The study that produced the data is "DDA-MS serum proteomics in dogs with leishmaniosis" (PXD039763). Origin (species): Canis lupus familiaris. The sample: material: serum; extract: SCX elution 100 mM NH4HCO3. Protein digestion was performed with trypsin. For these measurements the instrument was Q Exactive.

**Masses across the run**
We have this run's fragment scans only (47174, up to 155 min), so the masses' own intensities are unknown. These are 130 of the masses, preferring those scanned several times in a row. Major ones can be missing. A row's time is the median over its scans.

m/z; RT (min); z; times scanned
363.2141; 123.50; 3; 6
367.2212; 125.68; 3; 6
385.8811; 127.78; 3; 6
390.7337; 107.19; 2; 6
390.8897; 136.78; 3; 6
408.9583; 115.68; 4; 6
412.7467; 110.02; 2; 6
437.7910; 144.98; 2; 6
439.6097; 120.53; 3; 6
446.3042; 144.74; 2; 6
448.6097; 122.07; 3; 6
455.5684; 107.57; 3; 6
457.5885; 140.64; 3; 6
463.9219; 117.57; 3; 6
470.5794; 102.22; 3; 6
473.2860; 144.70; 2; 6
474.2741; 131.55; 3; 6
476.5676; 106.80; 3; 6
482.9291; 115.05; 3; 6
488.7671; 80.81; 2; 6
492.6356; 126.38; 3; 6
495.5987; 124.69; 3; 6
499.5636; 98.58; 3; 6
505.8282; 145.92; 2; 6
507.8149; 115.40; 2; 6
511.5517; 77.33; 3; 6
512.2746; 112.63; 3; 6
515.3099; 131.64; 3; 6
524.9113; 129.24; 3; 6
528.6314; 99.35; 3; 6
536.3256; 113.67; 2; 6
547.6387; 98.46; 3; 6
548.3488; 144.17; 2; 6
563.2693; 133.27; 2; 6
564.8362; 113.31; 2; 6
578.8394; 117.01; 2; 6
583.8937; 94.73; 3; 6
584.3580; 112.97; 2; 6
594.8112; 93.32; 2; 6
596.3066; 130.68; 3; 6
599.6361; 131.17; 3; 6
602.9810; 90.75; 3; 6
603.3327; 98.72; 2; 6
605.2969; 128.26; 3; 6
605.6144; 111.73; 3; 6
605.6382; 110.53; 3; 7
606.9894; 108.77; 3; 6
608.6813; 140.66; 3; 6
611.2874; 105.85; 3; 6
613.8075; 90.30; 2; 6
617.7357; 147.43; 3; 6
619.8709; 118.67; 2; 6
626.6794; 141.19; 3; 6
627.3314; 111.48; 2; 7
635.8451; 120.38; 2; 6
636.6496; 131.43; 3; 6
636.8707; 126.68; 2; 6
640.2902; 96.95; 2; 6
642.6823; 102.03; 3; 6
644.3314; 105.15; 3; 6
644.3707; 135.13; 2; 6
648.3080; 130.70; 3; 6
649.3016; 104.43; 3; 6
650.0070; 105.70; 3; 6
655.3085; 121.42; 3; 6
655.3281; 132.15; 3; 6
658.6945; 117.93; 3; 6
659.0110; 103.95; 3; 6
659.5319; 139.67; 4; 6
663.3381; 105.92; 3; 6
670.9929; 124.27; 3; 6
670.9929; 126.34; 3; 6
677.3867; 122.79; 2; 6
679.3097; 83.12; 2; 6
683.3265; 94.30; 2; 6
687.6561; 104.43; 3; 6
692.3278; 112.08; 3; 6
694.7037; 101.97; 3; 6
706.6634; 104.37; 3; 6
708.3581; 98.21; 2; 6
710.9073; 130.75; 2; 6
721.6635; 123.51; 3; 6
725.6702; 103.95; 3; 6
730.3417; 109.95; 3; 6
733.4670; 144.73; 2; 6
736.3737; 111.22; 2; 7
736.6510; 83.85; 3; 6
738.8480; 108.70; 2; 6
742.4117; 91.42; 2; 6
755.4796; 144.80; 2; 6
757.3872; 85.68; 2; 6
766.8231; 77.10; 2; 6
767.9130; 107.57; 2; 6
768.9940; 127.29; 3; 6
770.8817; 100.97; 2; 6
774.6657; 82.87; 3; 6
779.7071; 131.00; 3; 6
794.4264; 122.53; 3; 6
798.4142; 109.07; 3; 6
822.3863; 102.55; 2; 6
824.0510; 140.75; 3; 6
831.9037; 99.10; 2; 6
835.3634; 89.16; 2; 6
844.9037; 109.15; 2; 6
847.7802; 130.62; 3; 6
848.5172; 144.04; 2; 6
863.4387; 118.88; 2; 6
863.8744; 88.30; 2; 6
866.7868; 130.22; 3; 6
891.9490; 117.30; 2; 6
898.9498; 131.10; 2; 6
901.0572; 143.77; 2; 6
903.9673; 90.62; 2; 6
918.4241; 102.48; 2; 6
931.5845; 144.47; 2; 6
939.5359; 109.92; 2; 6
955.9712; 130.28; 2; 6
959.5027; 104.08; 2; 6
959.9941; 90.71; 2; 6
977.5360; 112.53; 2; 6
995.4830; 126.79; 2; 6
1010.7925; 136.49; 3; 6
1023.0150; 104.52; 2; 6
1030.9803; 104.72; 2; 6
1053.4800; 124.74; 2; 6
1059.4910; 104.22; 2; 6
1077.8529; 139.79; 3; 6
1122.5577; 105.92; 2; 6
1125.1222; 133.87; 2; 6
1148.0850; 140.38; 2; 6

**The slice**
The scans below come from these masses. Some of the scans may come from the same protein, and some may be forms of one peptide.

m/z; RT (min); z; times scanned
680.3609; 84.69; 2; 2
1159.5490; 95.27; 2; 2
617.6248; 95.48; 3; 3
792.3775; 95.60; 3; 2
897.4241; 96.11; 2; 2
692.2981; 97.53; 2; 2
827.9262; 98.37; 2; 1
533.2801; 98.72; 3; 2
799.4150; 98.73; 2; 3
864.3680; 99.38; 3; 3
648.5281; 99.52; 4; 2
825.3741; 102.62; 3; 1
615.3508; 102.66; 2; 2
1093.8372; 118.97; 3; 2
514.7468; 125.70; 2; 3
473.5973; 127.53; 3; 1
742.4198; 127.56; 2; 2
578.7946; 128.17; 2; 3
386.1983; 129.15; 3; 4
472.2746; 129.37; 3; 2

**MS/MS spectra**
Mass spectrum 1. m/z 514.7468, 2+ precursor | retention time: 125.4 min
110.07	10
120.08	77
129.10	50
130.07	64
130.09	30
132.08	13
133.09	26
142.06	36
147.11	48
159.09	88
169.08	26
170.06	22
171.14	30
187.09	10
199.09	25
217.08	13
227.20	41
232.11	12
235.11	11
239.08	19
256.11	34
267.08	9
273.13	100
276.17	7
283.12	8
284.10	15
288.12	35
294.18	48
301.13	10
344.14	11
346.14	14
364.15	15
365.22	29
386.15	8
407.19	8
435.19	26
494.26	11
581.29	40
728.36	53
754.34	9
Putative peptide: NWFSEAFK [confident]
Protein: Apolipoprotein C-I (APOC1, P56595)
Peak identities:
y1	147.11
y2	294.18
y3	365.22
y4	494.26
y5	581.29
y6	728.36
b2	301.13
y1-H2O	129.10
y1-NH3	130.09
y2-H2O	276.17
b2-H2O	283.12
b2-NH3	284.10
a2	273.13
SE internal	217.08
FS internal	235.11
SEA internal	288.12
FSE-H2O internal	346.14
FSE internal	364.15
FSEA internal	435.19
imm. F	120.08
imm. W	159.09

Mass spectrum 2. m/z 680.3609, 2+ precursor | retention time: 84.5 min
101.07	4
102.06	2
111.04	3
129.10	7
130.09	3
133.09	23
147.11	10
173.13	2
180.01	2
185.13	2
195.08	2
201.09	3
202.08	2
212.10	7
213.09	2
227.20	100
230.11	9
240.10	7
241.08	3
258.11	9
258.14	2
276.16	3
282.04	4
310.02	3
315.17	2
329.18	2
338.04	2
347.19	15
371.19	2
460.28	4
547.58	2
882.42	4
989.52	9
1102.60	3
Putative peptide: QELSNSLQIAEK [confident]
Protein: Clusterin (CLU, P25473)
Peak identities:
y1	147.11
y2	276.16
y3	347.19
y4	460.28
y9	989.52
b2	258.11
b3	371.19
y1-H2O	129.10
y1-NH3	130.09
y2-H2O	258.14
y3-H2O	329.18
b2-H2O	240.10
b2-NH3	241.08
b8-H2O	882.42
a1	101.07
a2	230.11
LSN internal	315.17
imm. E	102.06

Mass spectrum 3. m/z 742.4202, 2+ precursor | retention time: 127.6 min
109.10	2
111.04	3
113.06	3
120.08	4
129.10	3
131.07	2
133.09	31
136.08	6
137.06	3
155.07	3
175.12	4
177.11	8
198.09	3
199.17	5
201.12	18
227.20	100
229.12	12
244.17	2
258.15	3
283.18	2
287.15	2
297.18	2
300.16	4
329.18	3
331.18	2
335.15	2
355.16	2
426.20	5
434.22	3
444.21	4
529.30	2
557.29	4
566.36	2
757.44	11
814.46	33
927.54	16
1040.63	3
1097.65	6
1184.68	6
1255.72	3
Putative peptide: DIASGLIGPLIVC(+57.02)R [confident]
Protein: Ceruloplasmin (CP, A0A8C0S5L9)
Peak identities:
y1	175.12
y2	335.15
y3	434.22
y6	757.44
y7	814.46
y8	927.54
y9	1040.63
y10	1097.65
y11	1184.68
y12	1255.72
b2	229.12
b3	300.16
b5	444.21
b6	557.29
b5-H2O	426.20
a2	201.12
a6	529.30
SGL internal	258.15
IASG internal	329.18

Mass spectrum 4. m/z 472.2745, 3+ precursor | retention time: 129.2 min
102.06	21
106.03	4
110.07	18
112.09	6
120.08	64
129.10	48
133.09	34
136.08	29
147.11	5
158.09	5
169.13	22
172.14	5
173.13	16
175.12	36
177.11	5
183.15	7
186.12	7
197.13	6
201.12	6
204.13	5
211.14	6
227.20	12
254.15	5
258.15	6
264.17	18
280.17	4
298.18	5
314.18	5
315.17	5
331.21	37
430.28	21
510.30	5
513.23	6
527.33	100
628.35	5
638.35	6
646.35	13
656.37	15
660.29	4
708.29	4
Putative peptide: GKYPLSIEPVGVR [confident]
Protein: Ceruloplasmin (CP, A0A8C0S5L9)
Peak identities:
y1	175.12
y3	331.21
y4	430.28
y5	527.33
y5 2+	264.17
y6	656.37
b2	186.12
b5 2+	280.17
b6	646.35
y1-NH3	158.09
y3-NH3	314.18
y5-NH3	510.30
y6-H2O	638.35
b6-H2O	628.35
b6-NH3 2+	315.17
PV-CO internal	169.13
LS-CO internal	173.13
PL-CO internal	183.15
PV internal	197.13
LS internal	201.12
PL internal	211.14
PVG internal	254.15
PLS internal	298.18
imm. E	102.06
imm. R-NH3	112.09
imm. Y	136.08

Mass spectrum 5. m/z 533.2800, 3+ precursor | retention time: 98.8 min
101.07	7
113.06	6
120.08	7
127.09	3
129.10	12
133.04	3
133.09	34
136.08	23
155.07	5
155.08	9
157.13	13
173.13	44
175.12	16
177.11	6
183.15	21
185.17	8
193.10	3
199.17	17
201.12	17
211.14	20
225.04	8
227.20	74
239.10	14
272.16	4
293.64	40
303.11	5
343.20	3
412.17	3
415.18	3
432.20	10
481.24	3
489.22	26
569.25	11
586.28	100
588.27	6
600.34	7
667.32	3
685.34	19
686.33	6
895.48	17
Putative peptide: TVAAC(+57.02)SLPIVPGPC(+57.02)R [confident]
Protein: Protein AMBP (AMBP, A0A8I3RV60)
Peak identities:
y1	175.12
y3	432.20
y4	489.22
y5	586.28
y5 2+	293.64
y6	685.34
y8	895.48
b2	201.12
b3	272.16
b4	343.20
y3-NH3	415.18
y5-NH3	569.25
a2	173.13
PG-CO internal	127.09
PG internal	155.08
LP-CO internal	183.15
LP internal	211.14
AAC(+57.02) internal	303.11
PGPC(+57.02) internal	412.17
imm. C(cam)	133.04

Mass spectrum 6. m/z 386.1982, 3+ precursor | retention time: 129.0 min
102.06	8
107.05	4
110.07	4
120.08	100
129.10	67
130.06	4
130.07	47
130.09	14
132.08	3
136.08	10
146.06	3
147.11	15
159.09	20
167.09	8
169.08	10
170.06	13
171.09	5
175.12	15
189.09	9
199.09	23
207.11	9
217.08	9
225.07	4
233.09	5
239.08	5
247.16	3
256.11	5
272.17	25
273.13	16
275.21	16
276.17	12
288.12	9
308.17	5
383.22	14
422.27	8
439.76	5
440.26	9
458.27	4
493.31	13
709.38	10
Compared with scan 1, the neutral mass is about 128.09 Da heavier. Recurring here: that scan's y1. Moved by the same mass: that scan's y2 to 422.27 (y3 here), y3 to 493.31 (y4 here), y5 to 709.38 (y6 here).
Putative peptide: NWFSEAFKK [confident]
Protein: Apolipoprotein C-I (APOC1, P56595)
Peak identities:
y1	147.11
y2	275.21
y3	422.27
y4	493.31
y4 2+	247.16
y6	709.38
y1-H2O	129.10
y1-NH3	130.09
a2	273.13
SEA internal	288.12
imm. E	102.06
imm. F	120.08
imm. W	159.09

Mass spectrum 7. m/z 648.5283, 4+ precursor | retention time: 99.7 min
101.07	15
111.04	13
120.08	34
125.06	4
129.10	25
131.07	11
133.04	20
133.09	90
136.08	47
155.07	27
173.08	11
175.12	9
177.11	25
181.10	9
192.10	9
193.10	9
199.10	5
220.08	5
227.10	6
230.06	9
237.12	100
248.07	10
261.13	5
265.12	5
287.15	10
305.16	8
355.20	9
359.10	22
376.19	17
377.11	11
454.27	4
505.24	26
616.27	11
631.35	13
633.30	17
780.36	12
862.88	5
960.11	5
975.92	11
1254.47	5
Putative peptide: TYC(+57.02)SEPEKVDKDDEDFQESNR [probable]
Protein: Ceruloplasmin (CP, A0A8C0S5L9)
Peak identities:
y1	175.12
y3	376.19
y4	505.24
y5	633.30
y6	780.36
y10	1254.47
y14 2+	862.88
y16 2+	975.92
b2	265.12
y5-NH3	616.27
a2	237.12
C(+57.02)S-CO internal	220.08
EP internal	227.10
C(+57.02)S-H2O internal	230.06
C(+57.02)S internal	248.07
PEK internal	355.20
C(+57.02)SE-H2O internal	359.10
C(+57.02)SE internal	377.11
PEKV internal	454.27
imm. Q	101.07
imm. F	120.08
imm. C(cam)	133.04
imm. Y	136.08

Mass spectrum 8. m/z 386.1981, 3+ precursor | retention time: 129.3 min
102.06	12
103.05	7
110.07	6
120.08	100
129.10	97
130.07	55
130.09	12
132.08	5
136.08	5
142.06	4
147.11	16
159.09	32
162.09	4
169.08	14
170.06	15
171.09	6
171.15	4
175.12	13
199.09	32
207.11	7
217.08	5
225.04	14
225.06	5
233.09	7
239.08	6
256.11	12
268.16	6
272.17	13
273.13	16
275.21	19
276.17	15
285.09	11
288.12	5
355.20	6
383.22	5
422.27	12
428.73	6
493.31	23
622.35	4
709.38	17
Same precursor as scan 6 and at about the same time. Recurring here: that scan's y1, y2, y3, y4 and y6.
Putative peptide: NWFSEAFKK [confident]
Protein: Apolipoprotein C-I (APOC1, P56595)
Peak identities:
y1	147.11
y2	275.21
y3	422.27
y4	493.31
y5	622.35
y6	709.38
y6 2+	355.20
y7 2+	428.73
y1-H2O	129.10
y1-NH3	130.09
a2	273.13
SE internal	217.08
FK internal	276.17
SEA internal	288.12
imm. E	102.06
imm. F	120.08
imm. W	159.09

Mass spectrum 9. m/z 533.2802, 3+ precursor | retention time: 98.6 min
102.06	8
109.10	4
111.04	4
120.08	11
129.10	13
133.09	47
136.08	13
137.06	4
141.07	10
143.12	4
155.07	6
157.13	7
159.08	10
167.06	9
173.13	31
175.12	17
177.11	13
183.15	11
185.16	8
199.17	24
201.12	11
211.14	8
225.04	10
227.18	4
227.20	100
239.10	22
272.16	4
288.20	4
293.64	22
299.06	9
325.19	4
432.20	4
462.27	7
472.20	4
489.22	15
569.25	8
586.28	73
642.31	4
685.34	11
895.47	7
Same precursor as scan 5 and at about the same time. Shared peaks include scan 5's b3, y1, y3, y4, y5, y5 2+, y6 and y8.
Putative peptide: TVAAC(+57.02)SLPIVPGPC(+57.02)R [confident]
Protein: Protein AMBP (AMBP, A0A8I3RV60)
Peak identities:
y1	175.12
y3	432.20
y4	489.22
y5	586.28
y5 2+	293.64
y6	685.34
y8	895.47
b2	201.12
b3	272.16
y4-NH3	472.20
y5-NH3	569.25
b4-H2O	325.19
a2	173.13

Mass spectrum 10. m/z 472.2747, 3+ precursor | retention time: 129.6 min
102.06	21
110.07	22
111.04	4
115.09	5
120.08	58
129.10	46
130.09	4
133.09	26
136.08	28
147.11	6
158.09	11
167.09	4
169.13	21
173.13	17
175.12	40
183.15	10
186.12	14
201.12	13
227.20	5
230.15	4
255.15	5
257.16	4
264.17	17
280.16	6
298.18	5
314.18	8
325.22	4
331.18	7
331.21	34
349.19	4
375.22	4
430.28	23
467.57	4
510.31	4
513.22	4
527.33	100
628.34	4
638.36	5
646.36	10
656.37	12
Same precursor as scan 4 and at about the same time. Recurring here: scan 4's b5 2+, b6, y1, y3, y4, y5, y5 2+ and y6.
Putative peptide: GKYPLSIEPVGVR [confident]
Protein: Ceruloplasmin (CP, A0A8C0S5L9)
Peak identities:
y1	175.12
y3	331.21
y4	430.28
y5	527.33
y5 2+	264.17
y6	656.37
b2	186.12
b3	349.19
b5 2+	280.16
b6	646.36
y1-NH3	158.09
y2-NH3	257.16
y3-NH3	314.18
y5-NH3	510.31
y6-H2O	638.36
b3-H2O	331.18
b6-H2O	628.34
LS-CO internal	173.13
LS internal	201.12
PLS internal	298.18
imm. E	102.06
imm. Y	136.08

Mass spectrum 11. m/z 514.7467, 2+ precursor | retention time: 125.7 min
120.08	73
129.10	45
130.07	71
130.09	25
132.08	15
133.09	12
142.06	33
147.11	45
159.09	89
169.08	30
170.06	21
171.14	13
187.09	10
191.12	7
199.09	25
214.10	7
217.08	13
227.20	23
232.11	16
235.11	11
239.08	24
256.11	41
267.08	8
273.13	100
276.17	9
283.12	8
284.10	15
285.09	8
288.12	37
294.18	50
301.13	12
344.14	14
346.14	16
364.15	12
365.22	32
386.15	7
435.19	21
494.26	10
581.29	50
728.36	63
The same precursor as scan 1 and at about the same time. Shared peaks include scan 1's b2, y1, y2, y3, y4, y5 and y6.
Putative peptide: NWFSEAFK [confident]
Protein: Apolipoprotein C-I (APOC1, P56595)
Peak identities:
y1	147.11
y2	294.18
y3	365.22
y4	494.26
y5	581.29
y6	728.36
b2	301.13
y1-H2O	129.10
y1-NH3	130.09
y2-H2O	276.17
b2-H2O	283.12
b2-NH3	284.10
a2	273.13
SE internal	217.08
FS internal	235.11
SEA internal	288.12
FSE-H2O internal	346.14
FSE internal	364.15
FSEA internal	435.19
imm. F	120.08
imm. W	159.09

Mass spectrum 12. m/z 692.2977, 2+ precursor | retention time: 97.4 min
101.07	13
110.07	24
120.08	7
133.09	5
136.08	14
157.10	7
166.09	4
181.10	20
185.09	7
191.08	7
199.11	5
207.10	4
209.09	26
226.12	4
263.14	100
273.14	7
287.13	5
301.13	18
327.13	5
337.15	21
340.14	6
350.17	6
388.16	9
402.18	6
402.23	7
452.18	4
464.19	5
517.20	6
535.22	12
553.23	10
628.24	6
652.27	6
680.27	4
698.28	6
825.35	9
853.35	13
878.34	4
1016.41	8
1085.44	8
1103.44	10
Putative peptide: EPQDTYHYSPF [probable]
Protein: Clusterin (CLU, P25473)
Peak identities:
y1	166.09
y2	263.14
y3	350.17
b2-H2O	209.09
b3-H2O	337.15
b4-H2O	452.18
b5-H2O	553.23
b7-H2O	853.35
b8-H2O	1016.41
b9-H2O	1103.44
a2	199.11
SP-CO internal	157.10
SP internal	185.09
PQ internal	226.12
YH-CO internal	273.14
YH internal	301.13
HYS internal	388.16
TYH internal	402.18
YHY internal	464.19
DTYH internal	517.20
imm. Q	101.07
imm. H	110.07
imm. F	120.08
imm. Y	136.08

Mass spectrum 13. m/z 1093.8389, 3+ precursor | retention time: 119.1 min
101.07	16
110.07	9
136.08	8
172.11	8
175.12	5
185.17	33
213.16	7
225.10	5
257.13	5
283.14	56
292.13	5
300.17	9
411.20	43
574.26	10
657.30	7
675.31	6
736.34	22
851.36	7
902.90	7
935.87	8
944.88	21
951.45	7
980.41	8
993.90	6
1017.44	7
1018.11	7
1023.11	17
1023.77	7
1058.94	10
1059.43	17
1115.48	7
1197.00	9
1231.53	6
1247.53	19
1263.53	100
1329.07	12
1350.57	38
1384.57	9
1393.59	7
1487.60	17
Putative peptide: VLPGQQYTYILDASQDHSPGEEDSNC(+57.02)VTR [confident]
Protein: Ceruloplasmin (CP, A0A8C0S5L9)
Peak identities:
y1	175.12
y6	736.34
y7	851.36
y8	980.41
y11	1263.53
y12	1350.57
y13	1487.60
y17 2+	944.88
y19 2+	1058.94
y20 2+	1115.48
y21 2+	1197.00
y22 2+	1247.53
y23 2+	1329.07
y27 3+	1023.11
b2	213.16
y17-H2O 2+	935.87
y18-NH3 2+	993.90
y24-NH3 2+	1384.57
a2	185.17
HS internal	225.10
QQ internal	257.13
PGQ internal	283.14
QY internal	292.13
PGQQ internal	411.20
PGQQY internal	574.26
PGQQYT internal	675.31
imm. Q	101.07
imm. H	110.07
imm. Y	136.08
y19 2+ isotope	1059.43

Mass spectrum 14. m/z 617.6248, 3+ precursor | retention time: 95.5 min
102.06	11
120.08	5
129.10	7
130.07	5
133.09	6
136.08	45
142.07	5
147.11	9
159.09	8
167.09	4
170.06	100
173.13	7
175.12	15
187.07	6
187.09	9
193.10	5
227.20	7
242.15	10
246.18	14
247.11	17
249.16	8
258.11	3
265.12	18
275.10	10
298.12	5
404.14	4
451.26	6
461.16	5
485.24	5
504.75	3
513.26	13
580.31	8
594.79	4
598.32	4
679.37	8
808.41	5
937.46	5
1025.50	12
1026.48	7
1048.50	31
Putative peptide: EYEGAIYPDNTIGSH(+57.02)K [possible]
Protein: Ceruloplasmin (CP, A0A8C0S5L9), if the peptide is right
Peak identities:
y1	147.11
y4	485.24
y5	598.32
y9	1025.50
y9 2+	513.26
y10 2+	594.79
y1-H2O	129.10
y9-NH3 2+	504.75
b2-H2O	275.10
b3-H2O	404.14
b4-H2O	461.16
a1	102.06
a2	265.12
GAI internal	242.15
EGA internal	258.11
imm. Y	136.08

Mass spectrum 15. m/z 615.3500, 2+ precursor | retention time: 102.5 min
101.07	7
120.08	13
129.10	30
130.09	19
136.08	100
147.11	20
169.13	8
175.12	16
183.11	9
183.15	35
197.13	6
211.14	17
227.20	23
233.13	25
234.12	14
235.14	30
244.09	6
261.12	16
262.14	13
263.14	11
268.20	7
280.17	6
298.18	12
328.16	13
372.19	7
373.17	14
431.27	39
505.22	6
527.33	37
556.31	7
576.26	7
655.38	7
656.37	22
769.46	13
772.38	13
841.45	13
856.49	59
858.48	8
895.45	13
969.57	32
Compared with scan 4, the neutral mass is about 185.12 Da lighter. Shared peaks include that scan's y1, y5 and y6.
Putative peptide: YPLSIEPVGVR [confident]
Protein: Ceruloplasmin (CP, A0A8C0S5L9)
Peak identities:
y1	175.12
y5	527.33
y6	656.37
y7	769.46
y8	856.49
y9	969.57
b2	261.12
b5-H2O	556.31
a2	233.13
PV-CO internal	169.13
PL-CO internal	183.15
PV internal	197.13
PL internal	211.14
PLS-H2O internal	280.17
PLS internal	298.18
imm. Y	136.08

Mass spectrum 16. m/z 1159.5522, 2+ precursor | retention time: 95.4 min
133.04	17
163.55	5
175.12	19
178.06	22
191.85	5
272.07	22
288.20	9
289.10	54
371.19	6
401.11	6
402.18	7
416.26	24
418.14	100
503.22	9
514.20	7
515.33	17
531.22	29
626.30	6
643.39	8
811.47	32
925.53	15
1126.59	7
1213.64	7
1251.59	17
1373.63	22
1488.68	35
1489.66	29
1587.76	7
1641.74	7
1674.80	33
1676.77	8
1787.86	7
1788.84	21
Putative peptide: C(+57.02)QEILSVDC(+57.02)SSNNPAQVQLR [confident]
Protein: Clusterin (CLU, P25473)
Peak identities:
y1	175.12
y2	288.20
y3	416.26
y4	515.33
y5	643.39
y7	811.47
y8	925.53
y10	1126.59
y11	1213.64
y13	1488.68
y14	1587.76
y15	1674.80
y16	1787.86
b2	289.10
b3	418.14
b4	531.22
b2-NH3	272.07
b3-NH3	401.11
b4-NH3	514.20
b5-H2O	626.30
a1	133.04
a4	503.22
QEI internal	371.19

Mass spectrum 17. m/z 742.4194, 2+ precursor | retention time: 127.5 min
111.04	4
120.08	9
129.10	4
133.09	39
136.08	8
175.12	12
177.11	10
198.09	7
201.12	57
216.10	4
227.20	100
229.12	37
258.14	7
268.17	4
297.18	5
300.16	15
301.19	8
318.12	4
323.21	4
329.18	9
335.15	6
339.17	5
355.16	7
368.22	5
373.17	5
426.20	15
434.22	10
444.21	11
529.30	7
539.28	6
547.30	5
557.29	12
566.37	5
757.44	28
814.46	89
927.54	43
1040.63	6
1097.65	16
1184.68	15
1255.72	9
The same precursor as scan 3 and at about the same time. Recurring here: scan 3's y3, y6, y7, y8, y9, y10, y11 and y12.
Putative peptide: DIASGLIGPLIVC(+57.02)R [confident]
Protein: Ceruloplasmin (CP, A0A8C0S5L9)
Peak identities:
y1	175.12
y2	335.15
y3	434.22
y4	547.30
y6	757.44
y7	814.46
y8	927.54
y9	1040.63
y10	1097.65
y11	1184.68
y12	1255.72
b2	229.12
b3	300.16
b5	444.21
b6	557.29
y2-NH3	318.12
b5-H2O	426.20
b6-H2O	539.28
a2	201.12
a6	529.30
ASG-H2O internal	198.09
ASG internal	216.10
SGL internal	258.14
IGP internal	268.17
IASG internal	329.18

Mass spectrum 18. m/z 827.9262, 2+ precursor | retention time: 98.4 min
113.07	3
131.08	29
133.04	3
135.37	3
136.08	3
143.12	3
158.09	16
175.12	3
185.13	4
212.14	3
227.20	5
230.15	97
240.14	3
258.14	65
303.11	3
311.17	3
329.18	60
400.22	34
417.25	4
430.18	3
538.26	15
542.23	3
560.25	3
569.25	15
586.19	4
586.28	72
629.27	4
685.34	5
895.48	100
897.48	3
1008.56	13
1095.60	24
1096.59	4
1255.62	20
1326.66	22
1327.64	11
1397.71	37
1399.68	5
Relative to scan 9, this peptide measures about 57.02 Da heavier. Shared peaks include scan 9's y1, y5, y6 and y8. Moved by the same mass: that scan's b2 to 258.14, b3 to 329.18.
Putative peptide: (+57.02)-TVAAC(+57.02)SLPIVPGPC(+57.02)R [possible]
Protein: Protein AMBP (AMBP, A0A8I3RV60), if the peptide is right
Peak identities:
y1	175.12
y5	586.28
y6	685.34
y8	895.48
y9	1008.56
y10	1095.60
y11	1255.62
y12	1326.66
y13	1397.71
b2	258.14
b3	329.18
b4	400.22
b5	560.25
y1-NH3	158.09
y5-NH3	569.25
b2-H2O	240.14
b3-H2O	311.17
b6-H2O	629.27
a1	131.08
a2	230.15
AAC(+57.02) internal	303.11
imm. C(cam)	133.04

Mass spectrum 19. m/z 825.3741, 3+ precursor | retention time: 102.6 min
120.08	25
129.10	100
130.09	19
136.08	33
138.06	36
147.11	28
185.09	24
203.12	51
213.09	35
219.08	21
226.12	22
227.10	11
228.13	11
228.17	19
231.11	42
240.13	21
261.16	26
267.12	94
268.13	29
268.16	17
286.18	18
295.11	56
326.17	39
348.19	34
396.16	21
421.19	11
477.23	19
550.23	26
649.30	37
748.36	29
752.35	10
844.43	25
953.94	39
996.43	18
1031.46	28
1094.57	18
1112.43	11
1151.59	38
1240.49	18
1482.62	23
Putative peptide: M(+15.99)FTTAPDLVNKEDEDFQESNK [confident]
Protein: Ceruloplasmin (CP, A0A8C0S5L9)
Peak identities:
y1	147.11
y2	261.16
y3	348.19
y4	477.23
y6	752.35
y8	996.43
y10	1240.49
y16 2+	953.94
b2	295.11
b3	396.16
y1-H2O	129.10
y1-NH3	130.09
y18-NH3 2+	1031.46
b2-CH4SO	231.11
b5-H2O	550.23
a2	267.12
PD-CO internal	185.09
PD internal	213.09
PDL internal	326.17
imm. F	120.08

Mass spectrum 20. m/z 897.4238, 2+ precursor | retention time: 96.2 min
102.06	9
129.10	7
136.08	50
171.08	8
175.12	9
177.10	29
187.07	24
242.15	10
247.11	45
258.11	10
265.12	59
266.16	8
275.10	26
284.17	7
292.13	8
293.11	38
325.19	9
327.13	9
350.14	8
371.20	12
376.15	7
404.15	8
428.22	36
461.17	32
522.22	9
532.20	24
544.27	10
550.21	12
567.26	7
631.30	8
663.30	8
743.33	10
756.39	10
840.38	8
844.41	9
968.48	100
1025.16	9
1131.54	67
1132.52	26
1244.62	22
Putative peptide: EYEGAIYPDNTIGSHK [confident]
Protein: Ceruloplasmin (CP, A0A8C0S5L9)
Peak identities:
y2	284.17
y3	371.20
y4	428.22
y7	756.39
y9	968.48
y10	1131.54
y11	1244.62
b2	293.11
b5	550.21
b6	663.30
y1-H2O	129.10
y2-H2O	266.16
b2-H2O	275.10
b3-H2O	404.15
b4-H2O	461.17
b5-H2O	532.20
a1	102.06
a2	265.12
a5	522.22
EG internal	187.07
GAI internal	242.15
EGA internal	258.11
PDN internal	327.13
YEG internal	350.14
imm. Y	136.08

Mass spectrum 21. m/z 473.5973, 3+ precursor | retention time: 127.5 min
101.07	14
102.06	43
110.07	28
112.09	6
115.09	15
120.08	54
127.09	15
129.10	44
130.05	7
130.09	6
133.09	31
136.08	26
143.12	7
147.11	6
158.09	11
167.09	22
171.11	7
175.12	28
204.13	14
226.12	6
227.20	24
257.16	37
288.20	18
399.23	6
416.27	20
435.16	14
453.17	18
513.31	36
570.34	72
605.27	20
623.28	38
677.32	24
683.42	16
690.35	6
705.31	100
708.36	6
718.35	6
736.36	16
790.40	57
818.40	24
Putative peptide: (+57.02)-EEHLGILGPQLR [unlikely] or EEH(+57.02)LGILGPQLR [unlikely] or EE(+57.02)HLGILGPQLR [unlikely] or E(+57.02)EHLGILGPQLR [unlikely]
Protein: Ceruloplasmin (CP, A0A8C0S5L9), if the peptide is right
Peak identities, taking the likeliest candidate:
y1	175.12
y2	288.20
y3	416.27
y4	513.31
y4 2+	257.16
y5	570.34
y6	683.42
b3	453.17
b5	623.28
b6	736.36
y1-NH3	158.09
y3-NH3	399.23
b3-H2O	435.16
b5-H2O	605.27
b6-H2O	718.35
LG-CO internal	143.12
LG internal	171.11
PQ internal	226.12
imm. Q	101.07
imm. E	102.06
imm. H	110.07
imm. R-NH3	112.09

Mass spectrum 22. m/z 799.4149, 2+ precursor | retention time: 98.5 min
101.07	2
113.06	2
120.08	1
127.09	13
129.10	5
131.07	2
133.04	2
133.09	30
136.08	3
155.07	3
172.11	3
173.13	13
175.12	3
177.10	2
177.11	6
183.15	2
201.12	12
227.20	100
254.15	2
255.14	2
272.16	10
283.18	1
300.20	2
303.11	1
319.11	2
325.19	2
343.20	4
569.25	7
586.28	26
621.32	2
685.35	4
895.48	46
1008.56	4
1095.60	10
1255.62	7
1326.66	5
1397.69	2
The same neutral mass as scan 5, at another charge and at about the same time. Shared peaks include that scan's b2, b3, b4, y1, y5, y6 and y8.
Putative peptide: TVAAC(+57.02)SLPIVPGPC(+57.02)R [confident]
Protein: Protein AMBP (AMBP, A0A8I3RV60)
Peak identities:
y1	175.12
y5	586.28
y6	685.35
y8	895.48
y9	1008.56
y10	1095.60
y11	1255.62
y12	1326.66
y13	1397.69
b2	201.12
b3	272.16
b4	343.20
y5-NH3	569.25
b3-H2O	254.15
b4-H2O	325.19
a2	173.13
AAC(+57.02) internal	303.11
AC(+57.02)S internal	319.11
imm. C(cam)	133.04

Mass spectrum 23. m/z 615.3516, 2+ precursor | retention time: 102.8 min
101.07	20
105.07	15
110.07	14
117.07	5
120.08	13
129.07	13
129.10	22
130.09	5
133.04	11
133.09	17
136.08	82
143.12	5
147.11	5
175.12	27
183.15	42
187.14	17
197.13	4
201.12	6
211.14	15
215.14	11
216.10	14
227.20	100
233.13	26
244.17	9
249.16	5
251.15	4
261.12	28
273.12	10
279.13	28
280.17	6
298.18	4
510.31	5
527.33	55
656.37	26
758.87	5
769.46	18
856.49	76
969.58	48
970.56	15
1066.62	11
The same precursor as scan 15 and at about the same time. Shared peaks include that scan's b2, y1, y5, y6, y7, y8 and y9.
Putative peptide: YPLSIEPVGVR [confident]
Protein: Ceruloplasmin (CP, A0A8C0S5L9)
Peak identities:
y1	175.12
y5	527.33
y6	656.37
y7	769.46
y8	856.49
y9	969.58
y10	1066.62
b2	261.12
y5-NH3	510.31
a2	233.13
PL-CO internal	183.15
PV internal	197.13
LS internal	201.12
PL internal	211.14
PLS-H2O internal	280.17
PLS internal	298.18
imm. Y	136.08

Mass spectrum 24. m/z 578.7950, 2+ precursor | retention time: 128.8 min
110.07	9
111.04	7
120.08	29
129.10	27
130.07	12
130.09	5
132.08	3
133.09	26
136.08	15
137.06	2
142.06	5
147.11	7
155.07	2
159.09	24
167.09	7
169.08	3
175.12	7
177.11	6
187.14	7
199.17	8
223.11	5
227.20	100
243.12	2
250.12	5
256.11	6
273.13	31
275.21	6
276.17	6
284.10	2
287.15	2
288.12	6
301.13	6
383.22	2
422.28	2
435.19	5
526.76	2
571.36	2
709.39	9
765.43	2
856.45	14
Same neutral mass as scan 6, at another charge and at about the same time. Shared peaks include scan 6's y1, y2, y3 and y6.
Putative peptide: NWFSEAFKK [confident]
Protein: Apolipoprotein C-I (APOC1, P56595)
Peak identities:
y1	147.11
y2	275.21
y3	422.28
y6	709.39
y7	856.45
b2	301.13
y1-H2O	129.10
y1-NH3	130.09
b2-NH3	284.10
a2	273.13
SEA internal	288.12
FSEA internal	435.19
imm. F	120.08
imm. W	159.09

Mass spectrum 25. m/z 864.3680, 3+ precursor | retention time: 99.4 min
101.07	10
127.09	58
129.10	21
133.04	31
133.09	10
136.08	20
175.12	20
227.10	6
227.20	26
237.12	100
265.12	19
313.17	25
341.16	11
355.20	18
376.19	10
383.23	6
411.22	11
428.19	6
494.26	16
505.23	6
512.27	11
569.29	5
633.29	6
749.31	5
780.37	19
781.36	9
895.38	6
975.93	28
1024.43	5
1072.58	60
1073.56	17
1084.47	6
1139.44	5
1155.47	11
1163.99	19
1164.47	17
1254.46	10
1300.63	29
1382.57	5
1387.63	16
Same neutral mass as scan 7, at another charge and at about the same time. Shared peaks include that scan's b2, y1, y3, y4, y5, y6, y10 and y16 2+.
Putative peptide: TYC(+57.02)SEPEKVDKDDEDFQESNR [confident]
Protein: Ceruloplasmin (CP, A0A8C0S5L9)
Peak identities:
y1	175.12
y3	376.19
y4	505.23
y5	633.29
y6	780.37
y7	895.38
y8	1024.43
y9	1139.44
y10	1254.46
y11	1382.57
y12 2+	749.31
y16 2+	975.93
y19 2+	1163.99
b2	265.12
y19-NH3 2+	1155.47
a2	237.12
EP internal	227.10
PEK internal	355.20
PEKVD internal	569.29
imm. Q	101.07
imm. C(cam)	133.04
imm. Y	136.08

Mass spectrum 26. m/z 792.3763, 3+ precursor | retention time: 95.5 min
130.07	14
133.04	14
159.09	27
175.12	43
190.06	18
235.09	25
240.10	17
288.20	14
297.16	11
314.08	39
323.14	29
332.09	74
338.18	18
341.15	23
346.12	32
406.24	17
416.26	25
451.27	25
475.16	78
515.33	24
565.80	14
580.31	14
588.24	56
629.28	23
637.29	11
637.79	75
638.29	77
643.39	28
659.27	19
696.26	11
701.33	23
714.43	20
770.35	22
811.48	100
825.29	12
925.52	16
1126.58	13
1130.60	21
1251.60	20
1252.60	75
Compared with scan 16, the neutral mass is about 57.02 Da heavier. Recurring here: scan 16's y1, y2, y3, y4, y5, y7 and y8. Moved by the same mass: scan 16's b2 to 346.12, b3 to 475.16, b4 to 588.24.
Putative peptide: (+57.02)-C(+57.02)QEILSVDC(+57.02)SSNNPAQVQLR [likely]
Protein: Clusterin (CLU, P25473), if the peptide is right
Peak identities:
y1	175.12
y2	288.20
y3	416.26
y4	515.33
y5	643.39
y6	714.43
y7	811.48
y7 2+	406.24
y8	925.52
b2	346.12
b3	475.16
b4	588.24
b5	701.33
b6-H2O	770.35
a1	190.06
PAQ internal	297.16
imm. C(cam)	133.04

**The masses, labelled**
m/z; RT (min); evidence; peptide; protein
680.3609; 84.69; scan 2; QELSNSLQIAEK; CLU
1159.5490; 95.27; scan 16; C(+57.02)QEILSVDC(+57.02)SSNNPAQVQLR; CLU
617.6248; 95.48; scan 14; EYEGAIYPDNTIGSH(+57.02)K (only a guess); Ceruloplasmin (A0A8C0S5L9), if the peptide is right
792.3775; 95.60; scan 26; (+57.02)-C(+57.02)QEILSVDC(+57.02)SSNNPAQVQLR (uncertain); CLU, if the peptide is right
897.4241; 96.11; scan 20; EYEGAIYPDNTIGSHK; Ceruloplasmin (A0A8C0S5L9)
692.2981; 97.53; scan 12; EPQDTYHYSPF; CLU
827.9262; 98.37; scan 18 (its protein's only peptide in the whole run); (+57.02)-TVAAC(+57.02)SLPIVPGPC(+57.02)R (uncertain); AMBP, if the peptide is right (rests on one peptide)
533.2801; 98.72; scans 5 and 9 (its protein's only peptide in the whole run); TVAAC(+57.02)SLPIVPGPC(+57.02)R; AMBP (rests on one peptide)
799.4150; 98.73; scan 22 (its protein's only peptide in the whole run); TVAAC(+57.02)SLPIVPGPC(+57.02)R; AMBP (rests on one peptide)
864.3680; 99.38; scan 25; TYC(+57.02)SEPEKVDKDDEDFQESNR; Ceruloplasmin (A0A8C0S5L9)
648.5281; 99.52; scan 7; TYC(+57.02)SEPEKVDKDDEDFQESNR; Ceruloplasmin (A0A8C0S5L9)
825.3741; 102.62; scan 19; M(+15.99)FTTAPDLVNKEDEDFQESNK; Ceruloplasmin (A0A8C0S5L9)
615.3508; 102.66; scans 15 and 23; YPLSIEPVGVR; Ceruloplasmin (A0A8C0S5L9)
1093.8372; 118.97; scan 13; VLPGQQYTYILDASQDHSPGEEDSNC(+57.02)VTR; Ceruloplasmin (A0A8C0S5L9)
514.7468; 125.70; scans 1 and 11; NWFSEAFK; APOC1
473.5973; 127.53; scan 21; (+57.02)-EEHLGILGPQLR (only a guess); Ceruloplasmin (A0A8C0S5L9), if the peptide is right
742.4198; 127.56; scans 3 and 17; DIASGLIGPLIVC(+57.02)R; Ceruloplasmin (A0A8C0S5L9)
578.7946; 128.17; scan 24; NWFSEAFKK; APOC1
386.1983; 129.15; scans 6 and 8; NWFSEAFKK; APOC1
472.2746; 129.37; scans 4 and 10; GKYPLSIEPVGVR; Ceruloplasmin (A0A8C0S5L9)

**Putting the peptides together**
- Scans 1, 6, 8, 11 and 24: 2 peptides of Apolipoprotein C-I (APOC1, P56595). These scans cover residues 70-78 of its 88 residues.
- Scans 2, 12 and 16: 3 peptides of Clusterin (CLU, P25473). These scans cover residues 199-209 and 301-332 of its 445 residues. Scan 26 may belong here too.
- Scans 3, 4, 7, 10, 13, 15, 17, 19, 20, 23 and 25: 7 peptides of Ceruloplasmin (CP, A0A8C0S5L9). These scans cover residues 129-144, 149-177, 188-201, 238-258, 469-481 and 599-619 of its 1094 residues. Scans 14 and 21 may belong here too.